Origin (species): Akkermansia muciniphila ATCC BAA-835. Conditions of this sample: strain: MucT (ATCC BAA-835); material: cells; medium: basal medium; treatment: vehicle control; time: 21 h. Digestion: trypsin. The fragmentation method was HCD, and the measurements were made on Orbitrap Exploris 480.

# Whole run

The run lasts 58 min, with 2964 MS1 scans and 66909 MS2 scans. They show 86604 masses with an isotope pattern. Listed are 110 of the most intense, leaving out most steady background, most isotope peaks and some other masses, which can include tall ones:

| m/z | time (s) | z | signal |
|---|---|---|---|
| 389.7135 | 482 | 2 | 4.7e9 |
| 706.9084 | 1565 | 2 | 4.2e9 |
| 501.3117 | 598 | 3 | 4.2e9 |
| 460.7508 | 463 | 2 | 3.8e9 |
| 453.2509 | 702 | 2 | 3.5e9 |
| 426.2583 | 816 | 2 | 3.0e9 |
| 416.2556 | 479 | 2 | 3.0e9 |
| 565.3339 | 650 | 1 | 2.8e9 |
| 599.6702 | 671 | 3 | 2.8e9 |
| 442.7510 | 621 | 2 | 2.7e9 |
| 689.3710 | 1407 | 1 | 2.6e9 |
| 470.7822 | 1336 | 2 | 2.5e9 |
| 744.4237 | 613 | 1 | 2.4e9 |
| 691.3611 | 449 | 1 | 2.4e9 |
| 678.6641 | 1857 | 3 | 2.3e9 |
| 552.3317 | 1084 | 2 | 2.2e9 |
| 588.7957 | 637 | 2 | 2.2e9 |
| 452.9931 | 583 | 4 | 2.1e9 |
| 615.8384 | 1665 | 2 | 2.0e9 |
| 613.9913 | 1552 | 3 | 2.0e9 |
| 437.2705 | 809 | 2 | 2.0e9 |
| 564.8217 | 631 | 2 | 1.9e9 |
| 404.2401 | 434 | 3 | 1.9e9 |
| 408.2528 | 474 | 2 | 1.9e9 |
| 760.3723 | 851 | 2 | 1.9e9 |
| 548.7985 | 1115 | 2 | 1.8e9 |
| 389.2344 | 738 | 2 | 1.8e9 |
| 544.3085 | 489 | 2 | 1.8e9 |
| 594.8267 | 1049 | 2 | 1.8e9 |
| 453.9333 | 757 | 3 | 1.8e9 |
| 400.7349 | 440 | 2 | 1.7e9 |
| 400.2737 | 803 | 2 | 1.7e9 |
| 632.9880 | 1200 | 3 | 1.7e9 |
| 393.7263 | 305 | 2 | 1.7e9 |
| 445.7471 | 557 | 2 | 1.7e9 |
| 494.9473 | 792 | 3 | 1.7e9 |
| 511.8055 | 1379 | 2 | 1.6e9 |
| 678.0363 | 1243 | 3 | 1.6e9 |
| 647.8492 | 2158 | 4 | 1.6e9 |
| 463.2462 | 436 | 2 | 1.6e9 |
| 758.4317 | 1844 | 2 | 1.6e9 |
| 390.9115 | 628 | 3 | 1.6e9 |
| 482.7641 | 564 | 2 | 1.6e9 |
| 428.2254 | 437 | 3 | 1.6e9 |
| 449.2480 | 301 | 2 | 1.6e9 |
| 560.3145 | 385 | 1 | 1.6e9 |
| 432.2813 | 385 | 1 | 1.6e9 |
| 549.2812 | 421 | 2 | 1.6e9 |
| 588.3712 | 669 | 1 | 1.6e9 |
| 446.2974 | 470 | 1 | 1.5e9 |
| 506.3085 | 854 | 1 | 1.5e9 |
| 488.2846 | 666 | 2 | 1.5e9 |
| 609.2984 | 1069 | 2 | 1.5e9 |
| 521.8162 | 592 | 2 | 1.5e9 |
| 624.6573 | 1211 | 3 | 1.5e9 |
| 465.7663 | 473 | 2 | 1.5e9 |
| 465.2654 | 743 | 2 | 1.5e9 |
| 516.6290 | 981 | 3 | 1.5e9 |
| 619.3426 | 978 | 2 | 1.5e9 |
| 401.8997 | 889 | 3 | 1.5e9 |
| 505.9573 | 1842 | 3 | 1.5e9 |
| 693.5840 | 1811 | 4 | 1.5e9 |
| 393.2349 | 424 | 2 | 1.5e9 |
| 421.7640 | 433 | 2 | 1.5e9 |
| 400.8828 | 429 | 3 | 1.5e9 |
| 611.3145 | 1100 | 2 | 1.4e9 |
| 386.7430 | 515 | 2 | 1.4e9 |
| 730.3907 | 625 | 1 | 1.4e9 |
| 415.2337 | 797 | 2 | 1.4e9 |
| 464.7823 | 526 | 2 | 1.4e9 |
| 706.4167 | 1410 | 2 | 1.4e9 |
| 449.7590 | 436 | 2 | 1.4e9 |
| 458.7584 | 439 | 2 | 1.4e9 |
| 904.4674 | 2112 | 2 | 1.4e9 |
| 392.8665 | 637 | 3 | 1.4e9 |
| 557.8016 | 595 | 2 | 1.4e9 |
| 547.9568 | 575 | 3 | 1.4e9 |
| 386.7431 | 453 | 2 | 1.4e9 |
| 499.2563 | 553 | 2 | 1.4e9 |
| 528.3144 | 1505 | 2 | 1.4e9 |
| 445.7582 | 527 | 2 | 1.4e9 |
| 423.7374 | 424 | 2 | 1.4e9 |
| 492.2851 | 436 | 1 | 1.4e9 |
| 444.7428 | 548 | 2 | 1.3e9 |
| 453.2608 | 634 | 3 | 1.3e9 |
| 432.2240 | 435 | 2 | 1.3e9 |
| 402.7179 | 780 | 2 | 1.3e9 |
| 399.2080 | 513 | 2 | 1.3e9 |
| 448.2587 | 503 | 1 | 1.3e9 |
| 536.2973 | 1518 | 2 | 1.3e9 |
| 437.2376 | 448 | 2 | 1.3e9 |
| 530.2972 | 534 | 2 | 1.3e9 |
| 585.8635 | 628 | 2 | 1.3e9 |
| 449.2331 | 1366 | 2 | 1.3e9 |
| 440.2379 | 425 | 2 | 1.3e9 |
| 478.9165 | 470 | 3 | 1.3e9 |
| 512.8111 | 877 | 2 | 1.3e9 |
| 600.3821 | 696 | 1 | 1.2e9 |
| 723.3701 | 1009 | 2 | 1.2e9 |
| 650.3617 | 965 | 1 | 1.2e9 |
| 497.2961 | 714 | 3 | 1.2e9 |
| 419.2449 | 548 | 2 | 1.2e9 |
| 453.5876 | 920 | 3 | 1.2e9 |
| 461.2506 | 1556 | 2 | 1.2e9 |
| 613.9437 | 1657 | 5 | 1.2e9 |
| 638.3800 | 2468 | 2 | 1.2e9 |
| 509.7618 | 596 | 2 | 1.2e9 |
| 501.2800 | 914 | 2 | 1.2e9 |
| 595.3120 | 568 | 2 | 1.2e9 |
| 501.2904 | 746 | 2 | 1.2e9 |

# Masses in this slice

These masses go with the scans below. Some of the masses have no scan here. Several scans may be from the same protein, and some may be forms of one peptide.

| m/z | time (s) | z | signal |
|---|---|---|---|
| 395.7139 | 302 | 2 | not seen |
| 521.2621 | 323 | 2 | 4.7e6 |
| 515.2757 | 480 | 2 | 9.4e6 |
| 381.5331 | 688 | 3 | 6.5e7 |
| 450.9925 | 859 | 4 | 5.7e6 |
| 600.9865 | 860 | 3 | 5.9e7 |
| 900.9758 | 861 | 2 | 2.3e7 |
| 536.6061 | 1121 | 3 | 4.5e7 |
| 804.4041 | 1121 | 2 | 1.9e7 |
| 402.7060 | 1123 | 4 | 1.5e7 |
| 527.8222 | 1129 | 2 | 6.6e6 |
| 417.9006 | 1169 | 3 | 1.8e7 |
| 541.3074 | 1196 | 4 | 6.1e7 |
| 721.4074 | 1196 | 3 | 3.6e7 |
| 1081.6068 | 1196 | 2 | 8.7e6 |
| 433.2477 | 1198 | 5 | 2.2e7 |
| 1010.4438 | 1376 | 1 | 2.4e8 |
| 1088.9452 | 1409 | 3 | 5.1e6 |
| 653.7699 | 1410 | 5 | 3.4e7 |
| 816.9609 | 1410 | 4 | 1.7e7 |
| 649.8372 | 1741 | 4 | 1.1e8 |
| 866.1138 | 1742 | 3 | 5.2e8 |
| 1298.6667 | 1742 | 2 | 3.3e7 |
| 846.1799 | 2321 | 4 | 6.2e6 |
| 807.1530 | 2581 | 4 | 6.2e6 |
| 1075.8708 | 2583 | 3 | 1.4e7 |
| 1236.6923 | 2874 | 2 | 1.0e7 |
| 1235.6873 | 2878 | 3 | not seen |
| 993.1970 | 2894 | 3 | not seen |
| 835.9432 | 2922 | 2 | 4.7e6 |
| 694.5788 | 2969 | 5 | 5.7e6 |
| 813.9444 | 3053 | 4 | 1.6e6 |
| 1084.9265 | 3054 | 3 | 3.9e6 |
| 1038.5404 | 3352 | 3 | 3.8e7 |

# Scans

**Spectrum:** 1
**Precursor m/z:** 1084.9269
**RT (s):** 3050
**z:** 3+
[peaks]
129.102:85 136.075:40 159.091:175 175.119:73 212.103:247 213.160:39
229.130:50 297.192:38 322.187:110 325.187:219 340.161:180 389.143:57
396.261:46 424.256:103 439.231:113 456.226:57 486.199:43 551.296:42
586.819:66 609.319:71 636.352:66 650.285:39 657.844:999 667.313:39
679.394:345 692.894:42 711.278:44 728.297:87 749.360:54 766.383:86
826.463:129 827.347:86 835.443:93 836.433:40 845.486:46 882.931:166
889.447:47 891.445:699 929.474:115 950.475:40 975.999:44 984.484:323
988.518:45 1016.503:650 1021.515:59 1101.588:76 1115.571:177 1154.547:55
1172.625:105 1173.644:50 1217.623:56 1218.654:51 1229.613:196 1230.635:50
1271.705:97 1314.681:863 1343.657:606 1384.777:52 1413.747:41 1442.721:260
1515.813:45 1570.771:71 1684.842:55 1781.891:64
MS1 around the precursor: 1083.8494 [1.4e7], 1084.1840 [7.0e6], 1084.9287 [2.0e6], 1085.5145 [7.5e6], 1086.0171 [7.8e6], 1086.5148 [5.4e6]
Best hit: LVAPLSSASFAGAVIMPNLVPPVADAGAVQAYR
Match probability: 90%
From: Dihydroorotase (pyrC, B2UP66)
Peak assignments: imm(Y) at 136.075, y1+ at 175.119, b2+ at 213.160, int PNL at 325.187, int PNLV at 424.256, int IMPN at 456.226, y12++ at 609.319, y5+ at 636.352, y13++ at 657.844, b9+ at 826.463, y8+ at 835.443, y9+ at 950.475, y10+ at 1021.515, b12+ at 1101.588, b13+ at 1172.625, y12+ at 1217.623, b14+ at 1271.705, y13+ at 1314.681, b15+ at 1384.777, y14+ at 1413.747, b16+ at 1515.813
Further peaks fit a co-eluting peptide: SDWPNQVNNVSCFPFIFR, charge 2, m/z 1085.52; its peaks: y2+ at 322.187, b3+ at 389.143, b4+ at 486.199, y5+ at 679.394, b6+ at 728.297, y7+ at 929.474, y8+ at 1016.503, y9+ at 1115.571, y10+ at 1229.613, y11+ at 1343.657, y12+ at 1442.721, y15+ at 1781.891

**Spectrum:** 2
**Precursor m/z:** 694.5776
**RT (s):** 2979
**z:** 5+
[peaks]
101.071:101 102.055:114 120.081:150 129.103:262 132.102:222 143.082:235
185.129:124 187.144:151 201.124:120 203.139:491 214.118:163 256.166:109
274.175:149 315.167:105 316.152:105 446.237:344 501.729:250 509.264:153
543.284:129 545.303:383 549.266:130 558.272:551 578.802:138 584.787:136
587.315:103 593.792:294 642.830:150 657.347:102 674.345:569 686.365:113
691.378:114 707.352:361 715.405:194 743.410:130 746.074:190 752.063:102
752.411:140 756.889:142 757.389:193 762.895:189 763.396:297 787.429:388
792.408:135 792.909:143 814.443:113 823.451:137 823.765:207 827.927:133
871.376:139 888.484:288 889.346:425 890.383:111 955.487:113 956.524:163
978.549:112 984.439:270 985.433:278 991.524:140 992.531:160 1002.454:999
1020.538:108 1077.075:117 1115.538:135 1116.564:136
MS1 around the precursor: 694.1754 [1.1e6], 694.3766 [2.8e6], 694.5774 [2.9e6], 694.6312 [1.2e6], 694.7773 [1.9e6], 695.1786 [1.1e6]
Best hit: AKREAEELSAAQEVAAKISGLTVDLTLEVGQGGK
Match probability: 90%
From: Large ribosomal subunit protein bL9 (rplI, B2URE5)
Peak assignments: imm(Q) at 101.071, imm(E) at 102.055, y1-H2O+ at 129.103, int TVD at 316.152, y5+ at 446.237, b10++ at 543.284, y6+ at 545.303, b11++ at 578.802, b12++ at 642.830, y7+ at 674.345, b13++ at 707.352, y14++ at 715.405, b22+++ at 752.063, b14++ at 756.889, b14++ isotope at 757.389, y8+ at 787.429, b15++ at 792.408, b15++ isotope at 792.909, b24+++ at 823.451, b16++ at 827.927, y9+ at 888.484, b20++ at 1020.538, b21++ at 1077.075
Further peaks fit a co-eluting peptide: VNTAEMGDAIIAAL, charge 2, m/z 694.86; its peaks: y1+ at 132.102, y2+ at 203.139, b2+ at 214.118, y3+ at 274.175, b3+ at 315.167, b10+ at 1002.454, b11+ at 1115.538

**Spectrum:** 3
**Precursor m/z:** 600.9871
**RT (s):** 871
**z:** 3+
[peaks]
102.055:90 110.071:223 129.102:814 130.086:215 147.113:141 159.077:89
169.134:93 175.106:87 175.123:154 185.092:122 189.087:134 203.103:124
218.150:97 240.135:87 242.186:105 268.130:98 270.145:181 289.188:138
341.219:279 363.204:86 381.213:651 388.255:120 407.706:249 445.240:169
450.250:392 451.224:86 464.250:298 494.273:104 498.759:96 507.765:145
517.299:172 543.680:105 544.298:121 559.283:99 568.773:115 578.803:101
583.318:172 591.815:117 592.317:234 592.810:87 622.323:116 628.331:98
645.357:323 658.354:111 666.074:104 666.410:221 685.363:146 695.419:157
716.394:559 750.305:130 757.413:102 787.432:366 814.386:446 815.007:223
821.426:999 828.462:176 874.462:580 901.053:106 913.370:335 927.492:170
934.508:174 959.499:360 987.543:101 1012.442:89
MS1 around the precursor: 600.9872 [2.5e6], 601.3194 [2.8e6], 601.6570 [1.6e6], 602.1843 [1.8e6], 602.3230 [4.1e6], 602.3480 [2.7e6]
Best hit: AKREAEELSAAQEVAAK
Match probability: 99%
From: Large ribosomal subunit protein bL9 (rplI, B2URE5)
Peak assignments: imm(E) at 102.055, y1-H2O+ at 129.102, y1-NH3+ at 130.086, y1+ at 147.113, y2+ at 218.150, y3+ at 289.188, y4+ at 388.255, b7++ at 407.706, b8++ at 464.250, y10++ at 494.273, b9-H2O++ at 498.759, b9++ at 507.765, y5+ at 517.299, b11++ at 578.803, y6-NH3+ at 628.331, y6+ at 645.357, b6+ at 685.363, y7+ at 716.394, y8+ at 787.432, y9+ at 874.462, b8+ at 927.492, y10+ at 987.543

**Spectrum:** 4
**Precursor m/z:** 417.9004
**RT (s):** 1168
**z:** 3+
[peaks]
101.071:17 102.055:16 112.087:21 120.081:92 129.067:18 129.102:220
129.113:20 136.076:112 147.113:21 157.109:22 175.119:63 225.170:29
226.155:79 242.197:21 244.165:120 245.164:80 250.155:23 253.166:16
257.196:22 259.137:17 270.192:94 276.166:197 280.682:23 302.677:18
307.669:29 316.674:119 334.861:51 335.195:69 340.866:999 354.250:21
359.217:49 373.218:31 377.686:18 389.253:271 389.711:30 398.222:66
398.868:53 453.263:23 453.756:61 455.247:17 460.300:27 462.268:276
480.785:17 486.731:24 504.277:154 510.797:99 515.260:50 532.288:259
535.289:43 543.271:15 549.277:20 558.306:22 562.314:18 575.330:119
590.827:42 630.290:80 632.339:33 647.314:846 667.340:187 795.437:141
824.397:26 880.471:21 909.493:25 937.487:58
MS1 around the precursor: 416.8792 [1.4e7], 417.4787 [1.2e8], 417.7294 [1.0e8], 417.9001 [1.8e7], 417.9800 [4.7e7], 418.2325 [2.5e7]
Best hit: AGYGRNYLIPK
Match probability: 90%
From: Large ribosomal subunit protein bL9 (rplI, B2URE5)
Peak assignments: a2+ at 101.071, imm(R-NH3) at 112.087, b2+ at 129.067, y1-H2O+ at 129.102, imm(R) at 129.113, imm(Y) at 136.076, y1+ at 147.113, y2-H2O+ at 226.155, y2+ at 244.165, y8++ at 480.785, y9++ at 562.314, y10++ at 590.827
Further peaks fit a co-eluting peptide: RLFDDPKKYDLTR, charge 4, m/z 417.48; its peaks: y1+ at 175.119, b2+ at 270.192, y2+ at 276.166, y3+ at 389.253, y4+ at 504.277, b4+ at 532.288, b5+ at 647.314, y5+ at 667.340, y6+ at 795.437

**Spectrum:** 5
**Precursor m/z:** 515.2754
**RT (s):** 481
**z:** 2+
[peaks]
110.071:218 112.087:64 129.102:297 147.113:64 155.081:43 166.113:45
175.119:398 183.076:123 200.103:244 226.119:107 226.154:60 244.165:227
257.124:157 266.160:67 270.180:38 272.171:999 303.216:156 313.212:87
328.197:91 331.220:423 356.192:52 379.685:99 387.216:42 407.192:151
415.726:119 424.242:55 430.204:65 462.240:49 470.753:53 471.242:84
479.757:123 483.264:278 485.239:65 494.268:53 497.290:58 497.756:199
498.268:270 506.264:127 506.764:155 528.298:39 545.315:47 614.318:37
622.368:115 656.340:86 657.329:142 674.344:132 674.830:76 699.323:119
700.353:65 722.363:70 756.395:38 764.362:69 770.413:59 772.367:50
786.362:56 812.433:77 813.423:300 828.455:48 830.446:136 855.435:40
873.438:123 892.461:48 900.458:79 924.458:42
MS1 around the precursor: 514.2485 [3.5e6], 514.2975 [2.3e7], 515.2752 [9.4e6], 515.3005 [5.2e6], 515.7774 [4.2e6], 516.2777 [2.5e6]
Best hit: AQGVEVDRR
Match probability: 99%
From: Large ribosomal subunit protein bL9 (rplI, B2URE5)
Peak assignments: imm(R-NH3) at 112.087, y1+ at 175.119, b2-NH3+ at 183.076, b2+ at 200.103, b3+ at 257.124, a4+ at 328.197, y2+ at 331.220, b4+ at 356.192, y6++ at 387.216, y7++ at 415.726, y8-H2O++ at 470.753, y8-NH3++ at 471.242, y8++ at 479.757, b5+ at 485.239, precursor-NH3++ at 506.764, y4+ at 545.315, y5-NH3+ at 657.329, y6-NH3+ at 756.395, y7-H2O+ at 812.433, y7-NH3+ at 813.423, y7+ at 830.446, b8+ at 855.435

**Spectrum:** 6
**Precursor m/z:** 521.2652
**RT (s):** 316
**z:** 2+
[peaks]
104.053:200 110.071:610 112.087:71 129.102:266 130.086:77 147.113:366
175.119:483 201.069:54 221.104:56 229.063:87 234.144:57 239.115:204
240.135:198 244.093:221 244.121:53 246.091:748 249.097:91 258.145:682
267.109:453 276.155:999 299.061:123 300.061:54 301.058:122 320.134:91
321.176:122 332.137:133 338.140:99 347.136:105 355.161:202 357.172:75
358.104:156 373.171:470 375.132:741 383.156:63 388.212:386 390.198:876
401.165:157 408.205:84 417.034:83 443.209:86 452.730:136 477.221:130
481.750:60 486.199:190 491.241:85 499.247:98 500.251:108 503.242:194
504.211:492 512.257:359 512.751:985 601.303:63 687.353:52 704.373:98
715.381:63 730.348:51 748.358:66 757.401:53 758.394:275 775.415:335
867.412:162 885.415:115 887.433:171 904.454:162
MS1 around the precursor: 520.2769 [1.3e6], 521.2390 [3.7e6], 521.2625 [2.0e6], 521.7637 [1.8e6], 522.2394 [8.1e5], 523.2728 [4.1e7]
Best hit: HEATASNRR
Match probability: 95%
From: Large ribosomal subunit protein bL9 (rplI, B2URE5)
Peak assignments: imm(H) at 110.071, imm(R-NH3) at 112.087, y1+ at 175.119, a2+ at 239.115, b2-H2O+ at 249.097, b2+ at 267.109, b3-H2O+ at 320.134, b3+ at 338.140, int EATA at 373.171, y7++ at 388.212, y8++ at 452.730, precursor-H2O++ at 512.257, precursor-NH3++ at 512.751, y6-NH3+ at 687.353, y6+ at 704.373, y7-H2O+ at 757.401, y7-NH3+ at 758.394, y7+ at 775.415, b8+ at 867.412, y8-NH3+ at 887.433, y8+ at 904.454

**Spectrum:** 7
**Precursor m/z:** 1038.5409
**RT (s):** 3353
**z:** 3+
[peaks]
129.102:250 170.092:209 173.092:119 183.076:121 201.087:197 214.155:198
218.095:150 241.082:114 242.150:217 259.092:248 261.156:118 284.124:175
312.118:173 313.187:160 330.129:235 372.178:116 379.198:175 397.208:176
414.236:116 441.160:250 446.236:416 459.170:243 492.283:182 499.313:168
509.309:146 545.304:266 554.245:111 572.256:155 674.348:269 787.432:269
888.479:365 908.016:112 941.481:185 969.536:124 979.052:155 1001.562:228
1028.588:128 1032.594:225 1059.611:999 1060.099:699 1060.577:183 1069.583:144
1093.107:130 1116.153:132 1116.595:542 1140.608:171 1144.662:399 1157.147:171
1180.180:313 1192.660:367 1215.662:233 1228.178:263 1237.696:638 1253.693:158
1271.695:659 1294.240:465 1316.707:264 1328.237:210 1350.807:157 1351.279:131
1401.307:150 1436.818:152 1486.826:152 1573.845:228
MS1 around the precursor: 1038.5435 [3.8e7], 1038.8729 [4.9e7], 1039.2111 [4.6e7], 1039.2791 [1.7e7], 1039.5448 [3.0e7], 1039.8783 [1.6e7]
Relative to scan 2, the neutral mass is about 355.25 Da lighter. Recurring here: that scan's y5+, y6+, y7+, y8+ and y9+.
Best hit: EAEELSAAQEVAAKISGLTVDLTLEVGQGGK
Match probability: 90%
From: Large ribosomal subunit protein bL9 (rplI, B2URE5)
Peak assignments: y1-H2O+ at 129.102, a2+ at 173.092, b2-H2O+ at 183.076, b2+ at 201.087, int EE-H2O at 241.082, int EE at 259.092, y3+ at 261.156, b3-H2O+ at 312.118, b3+ at 330.129, int EEL at 372.178, b4-H2O+ at 441.160, y5+ at 446.236, b4+ at 459.170, y10-H2O++ at 492.283, y6+ at 545.304, b5-H2O+ at 554.245, b5+ at 572.256, y7+ at 674.348, y8+ at 787.432, y9+ at 888.479, y18++ at 908.016, b19-NH3++ at 941.481, y20++ at 979.052, y10+ at 1001.562, y21++ at 1028.588, y22++ at 1093.107, y11+ at 1116.595, y23++ at 1157.147, y24++ at 1192.660, y12+ at 1215.662, y25++ at 1228.178, y26++ at 1271.695, y13+ at 1316.707, y27++ at 1328.237, y15+ at 1486.826, y16+ at 1573.845
Further peaks fit a co-eluting peptide: QLATLIDAGLPLLQSLNVLAKQEANPNLR, charge 3, m/z 1038.60; its peaks: b2+ at 242.150, b3+ at 313.187, b4+ at 414.236, y9+ at 1069.583, y10+ at 1140.608, y11+ at 1253.693

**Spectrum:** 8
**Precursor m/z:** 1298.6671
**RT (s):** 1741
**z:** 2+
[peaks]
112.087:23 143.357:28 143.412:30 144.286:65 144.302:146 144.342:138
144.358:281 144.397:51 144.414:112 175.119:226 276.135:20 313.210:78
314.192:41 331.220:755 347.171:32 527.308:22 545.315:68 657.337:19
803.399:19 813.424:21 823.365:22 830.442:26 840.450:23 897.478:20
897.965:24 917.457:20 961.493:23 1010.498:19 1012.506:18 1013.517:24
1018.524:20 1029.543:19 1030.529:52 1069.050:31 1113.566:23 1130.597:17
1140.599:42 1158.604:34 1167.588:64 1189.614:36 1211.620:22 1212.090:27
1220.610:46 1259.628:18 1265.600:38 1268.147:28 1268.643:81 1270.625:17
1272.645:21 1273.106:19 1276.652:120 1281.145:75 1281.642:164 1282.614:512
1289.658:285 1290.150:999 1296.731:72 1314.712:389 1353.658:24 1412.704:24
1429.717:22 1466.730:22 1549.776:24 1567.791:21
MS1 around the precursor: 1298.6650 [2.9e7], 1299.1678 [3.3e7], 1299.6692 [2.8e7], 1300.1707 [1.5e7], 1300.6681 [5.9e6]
Relative to scan 5, the neutral mass is about 1566.78 Da heavier. Shared peaks include that scan's y1+, y2+, y4+ and y7+.
Best hit: AFGAITNQNIHDALTAQGVEVDRR
Match probability: 99%
From: Large ribosomal subunit protein bL9 (rplI, B2URE5)
Peak assignments: imm(R-NH3) at 112.087, y1+ at 175.119, b3+ at 276.135, y2-H2O+ at 313.210, y2-NH3+ at 314.192, y2+ at 331.220, b4+ at 347.171, y4-H2O+ at 527.308, y4+ at 545.315, b7-H2O+ at 657.337, b8+ at 803.399, y7-NH3+ at 813.424, y7+ at 830.442, y15++ at 840.450, y16++ at 897.478, b9+ at 917.457, y17++ at 961.493, b10-H2O+ at 1012.506, b10-NH3+ at 1013.517, y18++ at 1018.524, y9+ at 1029.543, b10+ at 1030.529, y19++ at 1069.050, y10-NH3+ at 1113.566, y10+ at 1130.597, b11+ at 1167.588, y22++ at 1189.614, b23++ at 1211.620, b12-NH3+ at 1265.600, b12+ at 1282.614, precursor-H2O++ at 1289.658, precursor-NH3++ at 1290.150, y12+ at 1314.712, b13+ at 1353.658, y13-NH3+ at 1412.704, y13+ at 1429.717, b14+ at 1466.730, b15-H2O+ at 1549.776, b15+ at 1567.791

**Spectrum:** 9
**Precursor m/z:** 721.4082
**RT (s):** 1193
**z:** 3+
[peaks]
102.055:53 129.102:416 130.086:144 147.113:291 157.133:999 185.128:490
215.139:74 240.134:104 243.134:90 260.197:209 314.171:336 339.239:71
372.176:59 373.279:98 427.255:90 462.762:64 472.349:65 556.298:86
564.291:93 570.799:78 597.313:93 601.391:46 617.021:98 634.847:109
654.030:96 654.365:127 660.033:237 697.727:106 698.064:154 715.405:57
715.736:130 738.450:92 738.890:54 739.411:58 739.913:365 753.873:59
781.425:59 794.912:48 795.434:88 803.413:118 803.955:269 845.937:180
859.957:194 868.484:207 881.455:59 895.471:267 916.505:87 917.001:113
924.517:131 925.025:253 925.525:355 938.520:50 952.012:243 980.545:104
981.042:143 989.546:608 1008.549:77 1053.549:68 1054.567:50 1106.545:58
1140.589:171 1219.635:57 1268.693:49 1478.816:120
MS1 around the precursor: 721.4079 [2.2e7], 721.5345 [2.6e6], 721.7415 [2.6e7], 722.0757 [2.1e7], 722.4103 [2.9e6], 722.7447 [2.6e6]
Best hit: AIELEKPIKSEGEHEVIIK
Match probability: 99%
From: Large ribosomal subunit protein bL9 (rplI, B2URE5)
Peak assignments: imm(E) at 102.055, y1-H2O+ at 129.102, y1-NH3+ at 130.086, y1+ at 147.113, a2+ at 157.133, b2+ at 185.128, int IE-CO at 215.139, int IE at 243.134, y2+ at 260.197, b3+ at 314.171, int KPI at 339.239, int ELE at 372.176, y3+ at 373.279, b4+ at 427.255, y8++ at 462.762, y4+ at 472.349, b5+ at 556.298, y10++ at 570.799, y5+ at 601.391, y16+++ at 617.021, y11++ at 634.847, y17+++ at 660.033, y18+++ at 697.727, y18+++ isotope at 698.064, precursor-H2O+++ at 715.405, precursor-NH3+++ at 715.736, y6+ at 738.450, y13++ at 739.913, y14++ at 803.955, b15++ at 845.937, y15++ at 868.484, b16++ at 895.471, y16-NH3++ at 916.505, y16-NH3++ isotope at 917.001, y8+ at 924.517, y16++ at 925.025, y16++ isotope at 925.525, b17++ at 952.012, y17-H2O++ at 980.545, y17-NH3++ at 981.042, y17++ at 989.546, b18++ at 1008.549, y9+ at 1053.549, y10+ at 1140.589, y11+ at 1268.693, y13+ at 1478.816

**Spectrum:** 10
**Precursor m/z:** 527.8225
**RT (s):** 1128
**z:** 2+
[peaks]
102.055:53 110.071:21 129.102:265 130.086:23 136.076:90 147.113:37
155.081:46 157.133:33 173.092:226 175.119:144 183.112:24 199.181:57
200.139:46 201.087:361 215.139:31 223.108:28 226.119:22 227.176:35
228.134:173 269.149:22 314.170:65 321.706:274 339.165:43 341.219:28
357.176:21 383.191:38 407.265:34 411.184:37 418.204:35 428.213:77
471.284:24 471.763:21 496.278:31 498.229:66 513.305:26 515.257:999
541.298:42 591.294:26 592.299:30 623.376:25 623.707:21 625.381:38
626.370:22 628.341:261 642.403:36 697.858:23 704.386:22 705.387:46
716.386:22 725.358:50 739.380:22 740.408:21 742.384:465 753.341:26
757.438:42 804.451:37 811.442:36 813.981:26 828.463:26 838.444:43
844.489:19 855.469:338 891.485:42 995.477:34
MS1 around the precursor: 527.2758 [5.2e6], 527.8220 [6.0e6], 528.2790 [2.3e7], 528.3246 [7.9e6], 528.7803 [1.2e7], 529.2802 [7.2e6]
Best hit: LLADPTRLR
Match probability: 90%
From: Transcriptional regulator, ArsR family (Amuc_1067, B2UR08)
Peak assignments: y1+ at 175.119, a2+ at 199.181, b2+ at 227.176, y5++ at 321.706, y8++ at 471.284, y5-NH3+ at 625.381, y5+ at 642.403, y6-NH3+ at 740.408, y6+ at 757.438, y7-NH3+ at 811.442, y7+ at 828.463

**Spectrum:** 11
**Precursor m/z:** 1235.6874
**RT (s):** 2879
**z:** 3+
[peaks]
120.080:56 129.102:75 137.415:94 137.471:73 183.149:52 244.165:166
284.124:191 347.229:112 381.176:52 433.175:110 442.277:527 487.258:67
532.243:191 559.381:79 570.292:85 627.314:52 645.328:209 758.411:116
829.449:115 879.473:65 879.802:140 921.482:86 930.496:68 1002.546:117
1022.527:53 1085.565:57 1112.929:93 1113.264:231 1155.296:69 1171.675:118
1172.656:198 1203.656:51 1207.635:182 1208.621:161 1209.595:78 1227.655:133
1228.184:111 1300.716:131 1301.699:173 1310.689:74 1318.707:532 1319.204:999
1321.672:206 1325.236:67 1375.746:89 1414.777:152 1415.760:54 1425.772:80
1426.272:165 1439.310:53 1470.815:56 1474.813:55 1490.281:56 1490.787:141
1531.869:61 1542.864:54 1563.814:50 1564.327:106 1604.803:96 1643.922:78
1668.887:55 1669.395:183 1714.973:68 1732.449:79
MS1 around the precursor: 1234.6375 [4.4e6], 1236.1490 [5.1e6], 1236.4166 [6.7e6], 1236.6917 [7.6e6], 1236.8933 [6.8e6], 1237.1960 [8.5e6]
Best hit: ATMEVILATKIEGLGAEADLVTVKAGYGRNYLIPK
Match probability: 90%
From: Large ribosomal subunit protein bL9 (rplI, B2URE5)
Peak assignments: y1-H2O+ at 129.102, y2+ at 244.165, b4+ at 433.175, b5+ at 532.243, b6-H2O+ at 627.314, b6+ at 645.328, b7+ at 758.411, b8+ at 829.449, b9+ at 930.496, b11+ at 1171.675, b12+ at 1300.716, b14+ at 1470.815

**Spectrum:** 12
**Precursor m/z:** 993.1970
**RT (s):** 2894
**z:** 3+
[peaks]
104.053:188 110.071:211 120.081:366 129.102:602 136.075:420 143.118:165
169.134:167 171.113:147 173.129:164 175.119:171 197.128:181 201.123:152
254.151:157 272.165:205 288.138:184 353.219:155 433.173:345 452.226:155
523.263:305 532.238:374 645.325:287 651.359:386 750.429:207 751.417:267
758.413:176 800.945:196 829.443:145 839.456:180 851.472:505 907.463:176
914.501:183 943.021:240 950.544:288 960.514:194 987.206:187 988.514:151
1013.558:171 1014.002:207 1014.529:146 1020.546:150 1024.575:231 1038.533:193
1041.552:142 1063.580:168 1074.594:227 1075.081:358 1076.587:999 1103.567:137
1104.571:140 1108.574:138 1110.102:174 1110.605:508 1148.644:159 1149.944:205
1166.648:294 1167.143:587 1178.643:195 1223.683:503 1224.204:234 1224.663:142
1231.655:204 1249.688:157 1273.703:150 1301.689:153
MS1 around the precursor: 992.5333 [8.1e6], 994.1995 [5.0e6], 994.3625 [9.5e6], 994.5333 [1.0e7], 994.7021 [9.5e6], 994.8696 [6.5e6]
Best hit: none found

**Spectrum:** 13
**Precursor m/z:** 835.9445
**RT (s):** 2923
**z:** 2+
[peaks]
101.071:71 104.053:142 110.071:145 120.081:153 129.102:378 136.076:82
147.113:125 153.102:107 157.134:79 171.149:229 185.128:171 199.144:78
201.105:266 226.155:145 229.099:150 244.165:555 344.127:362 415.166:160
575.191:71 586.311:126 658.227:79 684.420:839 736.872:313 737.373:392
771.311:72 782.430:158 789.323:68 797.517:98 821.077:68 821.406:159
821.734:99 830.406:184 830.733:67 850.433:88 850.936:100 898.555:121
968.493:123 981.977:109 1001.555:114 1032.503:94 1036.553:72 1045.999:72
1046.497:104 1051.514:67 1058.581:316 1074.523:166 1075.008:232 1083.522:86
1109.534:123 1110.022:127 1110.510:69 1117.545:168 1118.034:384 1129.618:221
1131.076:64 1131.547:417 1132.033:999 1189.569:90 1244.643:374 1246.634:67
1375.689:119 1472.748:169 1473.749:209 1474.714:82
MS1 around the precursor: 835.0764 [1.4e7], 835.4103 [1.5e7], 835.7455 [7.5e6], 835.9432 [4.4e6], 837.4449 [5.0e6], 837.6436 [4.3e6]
Best hit: VVPMDAGCTIPWRLI
Match probability: 99%
From: Dihydroorotase (pyrC, B2UP66)
Peak assignments: imm(M) at 104.053, a2+ at 171.149, b2+ at 199.144, int PMD at 344.127, int PMDA at 415.166, int PMDAGC at 575.191, y5+ at 684.420, y13++ at 736.872, y13++ isotope at 737.373, y7+ at 898.555, y8+ at 1001.555, y9+ at 1058.581, y10+ at 1129.618, y11+ at 1244.643, y12+ at 1375.689, y13+ at 1472.748, y13+ isotope at 1473.749

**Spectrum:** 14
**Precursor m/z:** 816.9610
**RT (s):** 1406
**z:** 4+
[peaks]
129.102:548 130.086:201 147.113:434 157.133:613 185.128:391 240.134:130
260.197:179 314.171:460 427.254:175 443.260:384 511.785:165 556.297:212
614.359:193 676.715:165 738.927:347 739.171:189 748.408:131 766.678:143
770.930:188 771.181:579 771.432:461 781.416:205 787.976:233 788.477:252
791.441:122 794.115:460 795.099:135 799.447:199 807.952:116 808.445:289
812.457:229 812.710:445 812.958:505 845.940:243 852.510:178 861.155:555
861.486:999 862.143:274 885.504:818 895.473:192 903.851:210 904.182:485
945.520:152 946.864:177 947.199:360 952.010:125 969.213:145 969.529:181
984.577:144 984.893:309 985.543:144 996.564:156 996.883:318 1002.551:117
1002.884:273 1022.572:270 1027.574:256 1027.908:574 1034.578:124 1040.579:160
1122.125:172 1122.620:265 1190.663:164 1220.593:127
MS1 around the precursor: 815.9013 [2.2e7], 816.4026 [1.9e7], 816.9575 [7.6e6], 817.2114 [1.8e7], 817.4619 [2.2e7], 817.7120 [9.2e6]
Against scan 9, this peptide measures about 1102.61 Da heavier. The peaks in common include scan 9's b3+, b4+, b5+, b15++, b16++, b17++, y1+ and y2+. Moved by the same mass, divided by the ion's charge: scan 9's y17+++ to 1027.574 (y27+++ here).
Best hit: AIELEKPIKSEGEHEVIIKVHPQVEATLK
Match probability: 99%
From: Large ribosomal subunit protein bL9 (rplI, B2URE5)
Peak assignments: y1-H2O+ at 129.102, y1-NH3+ at 130.086, y1+ at 147.113, a2+ at 157.133, b2+ at 185.128, y2+ at 260.197, b3+ at 314.171, b4+ at 427.254, y8++ at 443.260, y9++ at 511.785, b5+ at 556.297, y16+++ at 614.359, y20+++ at 748.408, y27++++ at 770.930, y27++++ isotope at 771.181, y7-NH3+ at 771.432, b14++ at 781.416, y14++ at 787.976, y14++ isotope at 788.477, b21+++ at 794.115, precursor-H2O++++ at 812.457, precursor-NH3++++ at 812.710, precursor-NH3++++ isotope at 812.958, b15++ at 845.940, y15++ at 852.510, y23+++ at 861.155, y23+++ isotope at 861.486, y8+ at 885.504, b16++ at 895.473, y24+++ at 903.851, y24+++ isotope at 904.182, y25+++ at 946.864, y25+++ isotope at 947.199, b17++ at 952.010, y17++ at 985.543, b27+++ at 1002.551, b27+++ isotope at 1002.884, y9+ at 1022.572, y27+++ at 1027.574, y27+++ isotope at 1027.908, b20++ at 1122.125, b20++ isotope at 1122.620, b21++ at 1190.663

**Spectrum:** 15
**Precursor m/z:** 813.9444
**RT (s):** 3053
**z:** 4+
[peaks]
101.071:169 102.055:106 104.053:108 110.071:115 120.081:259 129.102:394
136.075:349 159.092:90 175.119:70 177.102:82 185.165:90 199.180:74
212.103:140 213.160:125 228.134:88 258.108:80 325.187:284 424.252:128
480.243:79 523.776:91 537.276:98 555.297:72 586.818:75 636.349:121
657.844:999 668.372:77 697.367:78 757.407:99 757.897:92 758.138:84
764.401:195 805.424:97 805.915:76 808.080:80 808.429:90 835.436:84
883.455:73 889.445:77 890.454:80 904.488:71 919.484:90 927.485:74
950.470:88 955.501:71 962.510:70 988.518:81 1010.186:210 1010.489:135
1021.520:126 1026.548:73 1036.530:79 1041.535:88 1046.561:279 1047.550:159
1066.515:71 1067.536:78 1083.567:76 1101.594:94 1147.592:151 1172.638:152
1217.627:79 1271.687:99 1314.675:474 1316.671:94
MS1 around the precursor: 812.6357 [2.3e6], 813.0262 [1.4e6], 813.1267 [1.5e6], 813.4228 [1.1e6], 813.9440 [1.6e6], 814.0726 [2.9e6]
Same neutral mass as scan 1, at another charge and at about the same time. Shared peaks include scan 1's y1+, y5+, y8+, y9+, y10+, y12+, y13+ and y13++.
Best hit: LVAPLSSASFAGAVIMPNLVPPVADAGAVQAYR
Match probability: 90%
From: Dihydroorotase (pyrC, B2UP66)
Peak assignments: imm(Q) at 101.071, imm(M) at 104.053, imm(F) at 120.081, imm(Y) at 136.075, y1+ at 175.119, a2+ at 185.165, int PN at 212.103, b2+ at 213.160, int NL at 228.134, int ADA at 258.108, int PNL at 325.187, int PNLV at 424.252, int PPVAD at 480.243, y4+ at 537.276, y5+ at 636.349, y13++ at 657.844, y7+ at 764.401, y8+ at 835.436, y9+ at 950.470, y10+ at 1021.520, b11-H2O+ at 1026.548, b12-H2O+ at 1083.567, b12+ at 1101.594, b13+ at 1172.638, y12+ at 1217.627, b14+ at 1271.687, y13+ at 1314.675

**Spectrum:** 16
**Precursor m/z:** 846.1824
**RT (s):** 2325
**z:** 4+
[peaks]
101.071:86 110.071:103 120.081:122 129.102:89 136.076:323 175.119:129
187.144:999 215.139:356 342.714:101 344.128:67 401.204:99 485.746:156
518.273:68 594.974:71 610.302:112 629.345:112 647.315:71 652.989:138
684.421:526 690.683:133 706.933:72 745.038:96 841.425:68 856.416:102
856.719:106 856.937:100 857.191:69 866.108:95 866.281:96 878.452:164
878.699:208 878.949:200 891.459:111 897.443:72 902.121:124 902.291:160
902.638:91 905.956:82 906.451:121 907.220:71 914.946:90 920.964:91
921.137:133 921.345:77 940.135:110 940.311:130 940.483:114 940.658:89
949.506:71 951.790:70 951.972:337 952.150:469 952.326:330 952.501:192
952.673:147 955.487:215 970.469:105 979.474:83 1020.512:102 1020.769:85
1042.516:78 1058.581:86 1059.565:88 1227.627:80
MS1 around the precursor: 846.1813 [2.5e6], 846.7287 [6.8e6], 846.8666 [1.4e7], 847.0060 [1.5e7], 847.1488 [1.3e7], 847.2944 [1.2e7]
Best hit: REMLVPDAYEGHGQKVVPMDAGCTIPWRLI
Match probability: 60%
From: Dihydroorotase (pyrC, B2UP66), if the peptide is right
Peak assignments: imm(Q) at 101.071, imm(H) at 110.071, imm(Y) at 136.076, y5++ at 342.714, int PMD at 344.128, b5+ at 629.345, y5+ at 684.421, b7+ at 841.425, b15++ at 856.416, b16-NH3++ at 897.443, b16++ at 905.956, b16++ isotope at 906.451, b17++ at 955.487, y9+ at 1058.581, y11-NH3+ at 1227.627

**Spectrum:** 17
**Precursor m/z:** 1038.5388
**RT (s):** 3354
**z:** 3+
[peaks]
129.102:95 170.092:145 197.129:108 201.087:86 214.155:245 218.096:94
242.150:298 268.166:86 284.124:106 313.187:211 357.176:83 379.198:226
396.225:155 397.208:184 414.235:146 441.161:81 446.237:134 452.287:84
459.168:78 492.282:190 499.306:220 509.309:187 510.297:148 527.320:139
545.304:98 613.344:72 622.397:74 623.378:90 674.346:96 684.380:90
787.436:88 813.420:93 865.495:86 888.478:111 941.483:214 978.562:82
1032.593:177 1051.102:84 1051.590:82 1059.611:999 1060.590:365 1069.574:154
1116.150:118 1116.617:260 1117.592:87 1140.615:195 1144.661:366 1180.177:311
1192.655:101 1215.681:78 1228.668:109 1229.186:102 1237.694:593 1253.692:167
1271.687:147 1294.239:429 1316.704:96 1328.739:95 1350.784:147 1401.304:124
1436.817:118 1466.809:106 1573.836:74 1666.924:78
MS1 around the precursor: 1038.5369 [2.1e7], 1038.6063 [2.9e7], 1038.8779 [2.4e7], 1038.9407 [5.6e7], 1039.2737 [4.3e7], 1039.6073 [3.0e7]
The same precursor as scan 7 and at about the same time. Shared peaks include that scan's y6+, y7+, y8+, y9+, y13+, y16+, y24++ and y26++.
Best hit: EAEELSAAQEVAAKISGLTVDLTLEVGQGGK
Match probability: 90%
From: Large ribosomal subunit protein bL9 (rplI, B2URE5)
Peak assignments: y1-H2O+ at 129.102, b2+ at 201.087, b4-H2O+ at 441.161, y5+ at 446.237, b4+ at 459.168, y10-H2O++ at 492.282, y6+ at 545.304, y7+ at 674.346, y8+ at 787.436, y9+ at 888.478, b19-NH3++ at 941.483, y24++ at 1192.655, y26++ at 1271.687, y13+ at 1316.704, y16+ at 1573.836
Further peaks fit a co-eluting peptide: QLATLIDAGLPLLQSLNVLAKQEANPNLR, charge 3, m/z 1038.60; its peaks: b2+ at 242.150, b3+ at 313.187, b4+ at 414.235, b5+ at 527.320, y5+ at 613.344, y6+ at 684.380, y7+ at 813.420, y9+ at 1069.574, y10+ at 1140.615, y11+ at 1253.692, y13+ at 1466.809, y15+ at 1666.924

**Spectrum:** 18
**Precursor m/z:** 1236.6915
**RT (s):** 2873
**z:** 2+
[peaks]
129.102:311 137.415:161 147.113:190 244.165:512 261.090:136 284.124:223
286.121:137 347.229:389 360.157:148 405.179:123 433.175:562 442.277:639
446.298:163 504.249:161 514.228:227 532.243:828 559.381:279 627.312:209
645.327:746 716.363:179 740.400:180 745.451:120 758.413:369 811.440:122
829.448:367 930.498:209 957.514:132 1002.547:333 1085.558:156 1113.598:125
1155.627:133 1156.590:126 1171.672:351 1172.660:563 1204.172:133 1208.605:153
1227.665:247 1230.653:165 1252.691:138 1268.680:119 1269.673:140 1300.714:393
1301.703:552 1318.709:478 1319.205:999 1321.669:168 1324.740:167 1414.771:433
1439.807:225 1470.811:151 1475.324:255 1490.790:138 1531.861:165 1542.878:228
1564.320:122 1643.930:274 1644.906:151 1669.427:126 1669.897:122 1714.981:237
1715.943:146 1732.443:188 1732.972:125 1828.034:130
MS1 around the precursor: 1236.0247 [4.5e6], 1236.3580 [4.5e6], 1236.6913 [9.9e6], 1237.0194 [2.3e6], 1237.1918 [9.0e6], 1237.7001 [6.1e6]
Against scan 11, the neutral mass is about 1232.67 Da lighter. Shared peaks include scan 11's b5+, b6+, b7+, b8+, b9+, b11+, b12+ and b14+.
Best hit: ATMEVILATKIEGLGAEADLVTVK
Match probability: 99%
From: Large ribosomal subunit protein bL9 (rplI, B2URE5)
Peak assignments: y1-H2O+ at 129.102, y1+ at 147.113, int ME at 261.090, b3-H2O+ at 286.121, y3+ at 347.229, int MEV at 360.157, a4+ at 405.179, b4+ at 433.175, y4+ at 446.298, a5+ at 504.249, b5-H2O+ at 514.228, b5+ at 532.243, y5+ at 559.381, b6-H2O+ at 627.312, b6+ at 645.327, b7-H2O+ at 740.400, y7+ at 745.451, b7+ at 758.413, b8-H2O+ at 811.440, b8+ at 829.448, b9+ at 930.498, b19++ at 957.514, y10+ at 1002.547, y12-NH3+ at 1155.627, b11+ at 1171.672, y12+ at 1172.660, precursor-H2O++ at 1227.665, b12+ at 1300.714, y13+ at 1301.703, y14+ at 1414.771, b14+ at 1470.811, y15+ at 1542.878, y16+ at 1643.930, y17+ at 1714.981, y18+ at 1828.034

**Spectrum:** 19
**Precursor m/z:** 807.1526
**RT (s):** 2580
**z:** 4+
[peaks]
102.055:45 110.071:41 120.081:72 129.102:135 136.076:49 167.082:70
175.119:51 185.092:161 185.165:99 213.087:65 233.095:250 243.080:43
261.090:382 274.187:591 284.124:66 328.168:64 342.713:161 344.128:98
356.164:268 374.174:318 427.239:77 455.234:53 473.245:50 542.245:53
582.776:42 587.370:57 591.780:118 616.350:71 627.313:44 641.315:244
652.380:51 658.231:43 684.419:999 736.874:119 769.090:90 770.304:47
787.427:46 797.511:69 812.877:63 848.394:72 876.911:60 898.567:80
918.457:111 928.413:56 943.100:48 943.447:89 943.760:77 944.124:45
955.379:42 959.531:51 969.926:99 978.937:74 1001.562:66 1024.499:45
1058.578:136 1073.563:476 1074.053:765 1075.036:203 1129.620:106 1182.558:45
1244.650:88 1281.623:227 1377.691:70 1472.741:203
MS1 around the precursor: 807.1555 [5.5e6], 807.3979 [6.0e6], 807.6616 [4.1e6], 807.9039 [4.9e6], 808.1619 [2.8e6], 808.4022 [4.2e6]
Relative to scan 13, this peptide measures about 1554.71 Da heavier. Shared peaks include that scan's y5+, y8+, y9+, y10+, y11+, y13+ and y13++.
Best hit: EMLVPDAYEGHGQKVVPMDAGCTIPWRLI
Match probability: 90%
From: Dihydroorotase (pyrC, B2UP66)
Peak assignments: a1+ at 102.055, imm(H) at 110.071, imm(Y) at 136.076, int PD-CO at 185.092, int PD at 213.087, a2+ at 233.095, b2-H2O+ at 243.080, b2+ at 261.090, int PDA at 284.124, int VPM at 328.168, y5++ at 342.713, int PMD at 344.128, b3-H2O+ at 356.164, b3+ at 374.174, int VVPM at 427.239, b4-H2O+ at 455.234, b4+ at 473.245, y4+ at 587.370, y5+ at 684.419, y13++ at 736.874, y6+ at 797.511, y25+++ at 918.457, y8+ at 1001.562, y9+ at 1058.578, y10+ at 1129.620, y11+ at 1244.650, y13+ at 1472.741

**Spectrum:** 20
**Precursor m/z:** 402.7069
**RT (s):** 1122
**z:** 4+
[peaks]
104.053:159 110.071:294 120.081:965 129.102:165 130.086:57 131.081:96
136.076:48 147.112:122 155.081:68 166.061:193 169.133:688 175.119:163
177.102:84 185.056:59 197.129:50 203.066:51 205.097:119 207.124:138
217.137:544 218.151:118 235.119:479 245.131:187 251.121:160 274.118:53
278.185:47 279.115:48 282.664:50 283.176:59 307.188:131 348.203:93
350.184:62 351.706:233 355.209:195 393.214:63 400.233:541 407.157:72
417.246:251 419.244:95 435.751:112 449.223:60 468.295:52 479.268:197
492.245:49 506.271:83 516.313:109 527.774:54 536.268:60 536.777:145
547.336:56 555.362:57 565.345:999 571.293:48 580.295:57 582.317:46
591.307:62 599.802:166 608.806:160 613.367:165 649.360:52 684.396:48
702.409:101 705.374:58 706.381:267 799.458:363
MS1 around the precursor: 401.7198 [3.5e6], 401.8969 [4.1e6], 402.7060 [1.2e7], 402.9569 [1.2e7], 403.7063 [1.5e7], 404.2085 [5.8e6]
Best hit: LMFGSDSAPHPIHAK
Match probability: 99%
From: Dihydroorotase (pyrC, B2UP66)
Peak assignments: imm(M) at 104.053, imm(H) at 110.071, imm(F) at 120.081, y1-H2O+ at 129.102, y1-NH3+ at 130.086, y1+ at 147.112, int FG-CO at 177.102, int SD-H2O at 185.056, int SD at 203.066, int FG at 205.097, int PH-CO at 207.124, a2+ at 217.137, y2+ at 218.151, int PH at 235.119, b2+ at 245.131, int MF-CO at 251.121, int MF at 279.115, y5++ at 283.176, int HPI at 348.203, y6++ at 351.706, y3+ at 355.209, y7++ at 400.233, int FGSD at 407.157, y8++ at 435.751, b4+ at 449.223, y4+ at 468.295, y9++ at 479.268, y10-H2O++ at 527.774, y10++ at 536.777, y5+ at 565.345, y11-H2O++ at 571.293, y11++ at 580.295, int PHPIH at 582.317, y12-H2O++ at 599.802, y12++ at 608.806, y6+ at 702.409, y7+ at 799.458
Further peaks fit a co-eluting peptide: YKEAVPVLER, charge 3, m/z 401.90; its peaks: y1+ at 175.119, y3+ at 417.246, b4+ at 492.245, y4+ at 516.313, y5+ at 613.367

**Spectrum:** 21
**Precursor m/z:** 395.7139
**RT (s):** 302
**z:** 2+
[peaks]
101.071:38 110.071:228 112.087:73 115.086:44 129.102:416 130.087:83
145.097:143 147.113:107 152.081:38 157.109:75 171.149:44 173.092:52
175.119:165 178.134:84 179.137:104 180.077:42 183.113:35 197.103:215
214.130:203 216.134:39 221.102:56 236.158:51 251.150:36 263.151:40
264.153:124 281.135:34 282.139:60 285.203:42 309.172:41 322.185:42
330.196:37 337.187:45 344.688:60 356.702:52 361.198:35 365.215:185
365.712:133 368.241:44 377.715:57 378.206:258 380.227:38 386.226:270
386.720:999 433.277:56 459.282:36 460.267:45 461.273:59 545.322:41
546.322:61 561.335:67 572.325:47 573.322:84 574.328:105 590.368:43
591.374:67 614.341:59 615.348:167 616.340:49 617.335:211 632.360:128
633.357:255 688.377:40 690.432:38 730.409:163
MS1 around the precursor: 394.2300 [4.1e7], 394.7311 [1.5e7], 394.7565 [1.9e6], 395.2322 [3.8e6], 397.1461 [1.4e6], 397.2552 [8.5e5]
Best hit: unknown

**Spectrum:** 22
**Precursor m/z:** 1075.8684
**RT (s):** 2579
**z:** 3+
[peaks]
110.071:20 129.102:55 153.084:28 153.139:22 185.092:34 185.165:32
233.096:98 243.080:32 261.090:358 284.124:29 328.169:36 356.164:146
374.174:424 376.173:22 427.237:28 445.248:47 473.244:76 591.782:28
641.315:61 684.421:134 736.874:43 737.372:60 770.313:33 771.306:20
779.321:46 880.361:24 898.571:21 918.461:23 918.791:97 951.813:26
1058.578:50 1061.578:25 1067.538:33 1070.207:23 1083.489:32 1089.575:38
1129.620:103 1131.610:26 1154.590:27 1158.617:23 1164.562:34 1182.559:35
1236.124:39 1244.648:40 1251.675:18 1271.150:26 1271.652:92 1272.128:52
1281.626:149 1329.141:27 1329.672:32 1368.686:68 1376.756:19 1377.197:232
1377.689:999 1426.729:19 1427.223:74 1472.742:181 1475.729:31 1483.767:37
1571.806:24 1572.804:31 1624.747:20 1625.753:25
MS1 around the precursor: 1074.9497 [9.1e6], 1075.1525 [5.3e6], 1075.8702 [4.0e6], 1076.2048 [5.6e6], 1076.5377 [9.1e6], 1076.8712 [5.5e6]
Same neutral mass as scan 19, at another charge and at about the same time. Recurring here: scan 19's b3+, b4+, y5+, y9+, y10+, y11+, y13+ and y13++.
Best hit: EMLVPDAYEGHGQKVVPMDAGCTIPWRLI
Match probability: 90%
From: Dihydroorotase (pyrC, B2UP66)
Peak assignments: imm(H) at 110.071, a2+ at 233.096, b2-H2O+ at 243.080, b2+ at 261.090, int PDA at 284.124, int VPM at 328.169, b3-H2O+ at 356.164, b3+ at 374.174, int VVPM at 427.237, a4+ at 445.248, b4+ at 473.244, y5+ at 684.421, y13++ at 736.874, y13++ isotope at 737.372, y9+ at 1058.578, precursor-NH3+++ at 1070.207, y20++ at 1089.575, y10+ at 1129.620, y11+ at 1244.648, y23++ at 1271.150, y25-NH3++ at 1368.686, y25++ at 1377.197, y26++ at 1426.729, y13+ at 1472.742, y14+ at 1571.806, y14+ isotope at 1572.804

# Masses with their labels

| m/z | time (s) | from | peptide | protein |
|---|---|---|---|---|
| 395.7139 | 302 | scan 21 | unassigned | - |
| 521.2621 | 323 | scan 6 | HEATASNRR | rplI |
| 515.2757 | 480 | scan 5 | AQGVEVDRR | rplI |
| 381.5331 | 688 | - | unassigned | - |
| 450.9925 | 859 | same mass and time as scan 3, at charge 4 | AKREAEELSAAQEVAAK | rplI |
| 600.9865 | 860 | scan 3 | AKREAEELSAAQEVAAK | rplI |
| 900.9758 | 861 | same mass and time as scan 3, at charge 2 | AKREAEELSAAQEVAAK | rplI |
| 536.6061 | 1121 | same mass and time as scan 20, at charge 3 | LMFGSDSAPHPIHAK | pyrC |
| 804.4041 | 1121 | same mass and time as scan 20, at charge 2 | LMFGSDSAPHPIHAK | pyrC |
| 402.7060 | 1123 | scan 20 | LMFGSDSAPHPIHAK | pyrC |
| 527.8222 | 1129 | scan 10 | LLADPTRLR | Transcriptional regulator, ArsR family (B2UR08) |
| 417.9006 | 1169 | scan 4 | AGYGRNYLIPK | rplI |
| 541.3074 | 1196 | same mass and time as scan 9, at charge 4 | AIELEKPIKSEGEHEVIIK | rplI |
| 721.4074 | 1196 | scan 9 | AIELEKPIKSEGEHEVIIK | rplI |
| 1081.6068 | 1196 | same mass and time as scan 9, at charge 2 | AIELEKPIKSEGEHEVIIK | rplI |
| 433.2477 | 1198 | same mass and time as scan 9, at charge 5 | AIELEKPIKSEGEHEVIIK | rplI |
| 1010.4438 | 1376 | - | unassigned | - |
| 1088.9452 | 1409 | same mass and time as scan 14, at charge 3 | AIELEKPIKSEGEHEVIIKVHPQVEATLK | rplI |
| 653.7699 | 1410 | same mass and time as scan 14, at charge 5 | AIELEKPIKSEGEHEVIIKVHPQVEATLK | rplI |
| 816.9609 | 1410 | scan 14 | AIELEKPIKSEGEHEVIIKVHPQVEATLK | rplI |
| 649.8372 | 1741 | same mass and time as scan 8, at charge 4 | AFGAITNQNIHDALTAQGVEVDRR | rplI |
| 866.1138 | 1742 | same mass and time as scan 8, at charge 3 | AFGAITNQNIHDALTAQGVEVDRR | rplI |
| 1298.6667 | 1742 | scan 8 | AFGAITNQNIHDALTAQGVEVDRR | rplI |
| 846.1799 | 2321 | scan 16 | REMLVPDAYEGHGQKVVPMDAGCTIPWRLI (uncertain) | pyrC, if the peptide is right |
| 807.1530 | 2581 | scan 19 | EMLVPDAYEGHGQKVVPMDAGCTIPWRLI | pyrC |
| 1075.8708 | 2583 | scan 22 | EMLVPDAYEGHGQKVVPMDAGCTIPWRLI | pyrC |
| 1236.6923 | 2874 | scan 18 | ATMEVILATKIEGLGAEADLVTVK | rplI |
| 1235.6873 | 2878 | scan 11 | ATMEVILATKIEGLGAEADLVTVKAGYGRNYLIPK | rplI |
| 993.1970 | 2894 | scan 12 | unassigned | - |
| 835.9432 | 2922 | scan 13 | VVPMDAGCTIPWRLI | pyrC |
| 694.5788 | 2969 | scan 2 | AKREAEELSAAQEVAAKISGLTVDLTLEVGQGGK | rplI |
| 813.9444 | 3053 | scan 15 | LVAPLSSASFAGAVIMPNLVPPVADAGAVQAYR | pyrC |
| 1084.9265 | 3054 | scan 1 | LVAPLSSASFAGAVIMPNLVPPVADAGAVQAYR | pyrC |
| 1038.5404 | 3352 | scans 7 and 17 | EAEELSAAQEVAAKISGLTVDLTLEVGQGGK | rplI |

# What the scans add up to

- Scans 1, 13, 15, 19, 20 and 22: 4 peptides of Dihydroorotase (pyrC, B2UP66). These scans cover residues 23-55, 232-246 and 305-333 of its 333 residues. Scan 16 may belong here too.
- Scans 2, 3, 4, 5, 6, 7, 8, 9, 11, 14, 17 and 18: 11 peptides of Large ribosomal subunit protein bL9 (rplI, B2URE5). These scans cover residues 2-36, 40-48 and 58-144 of its 151 residues.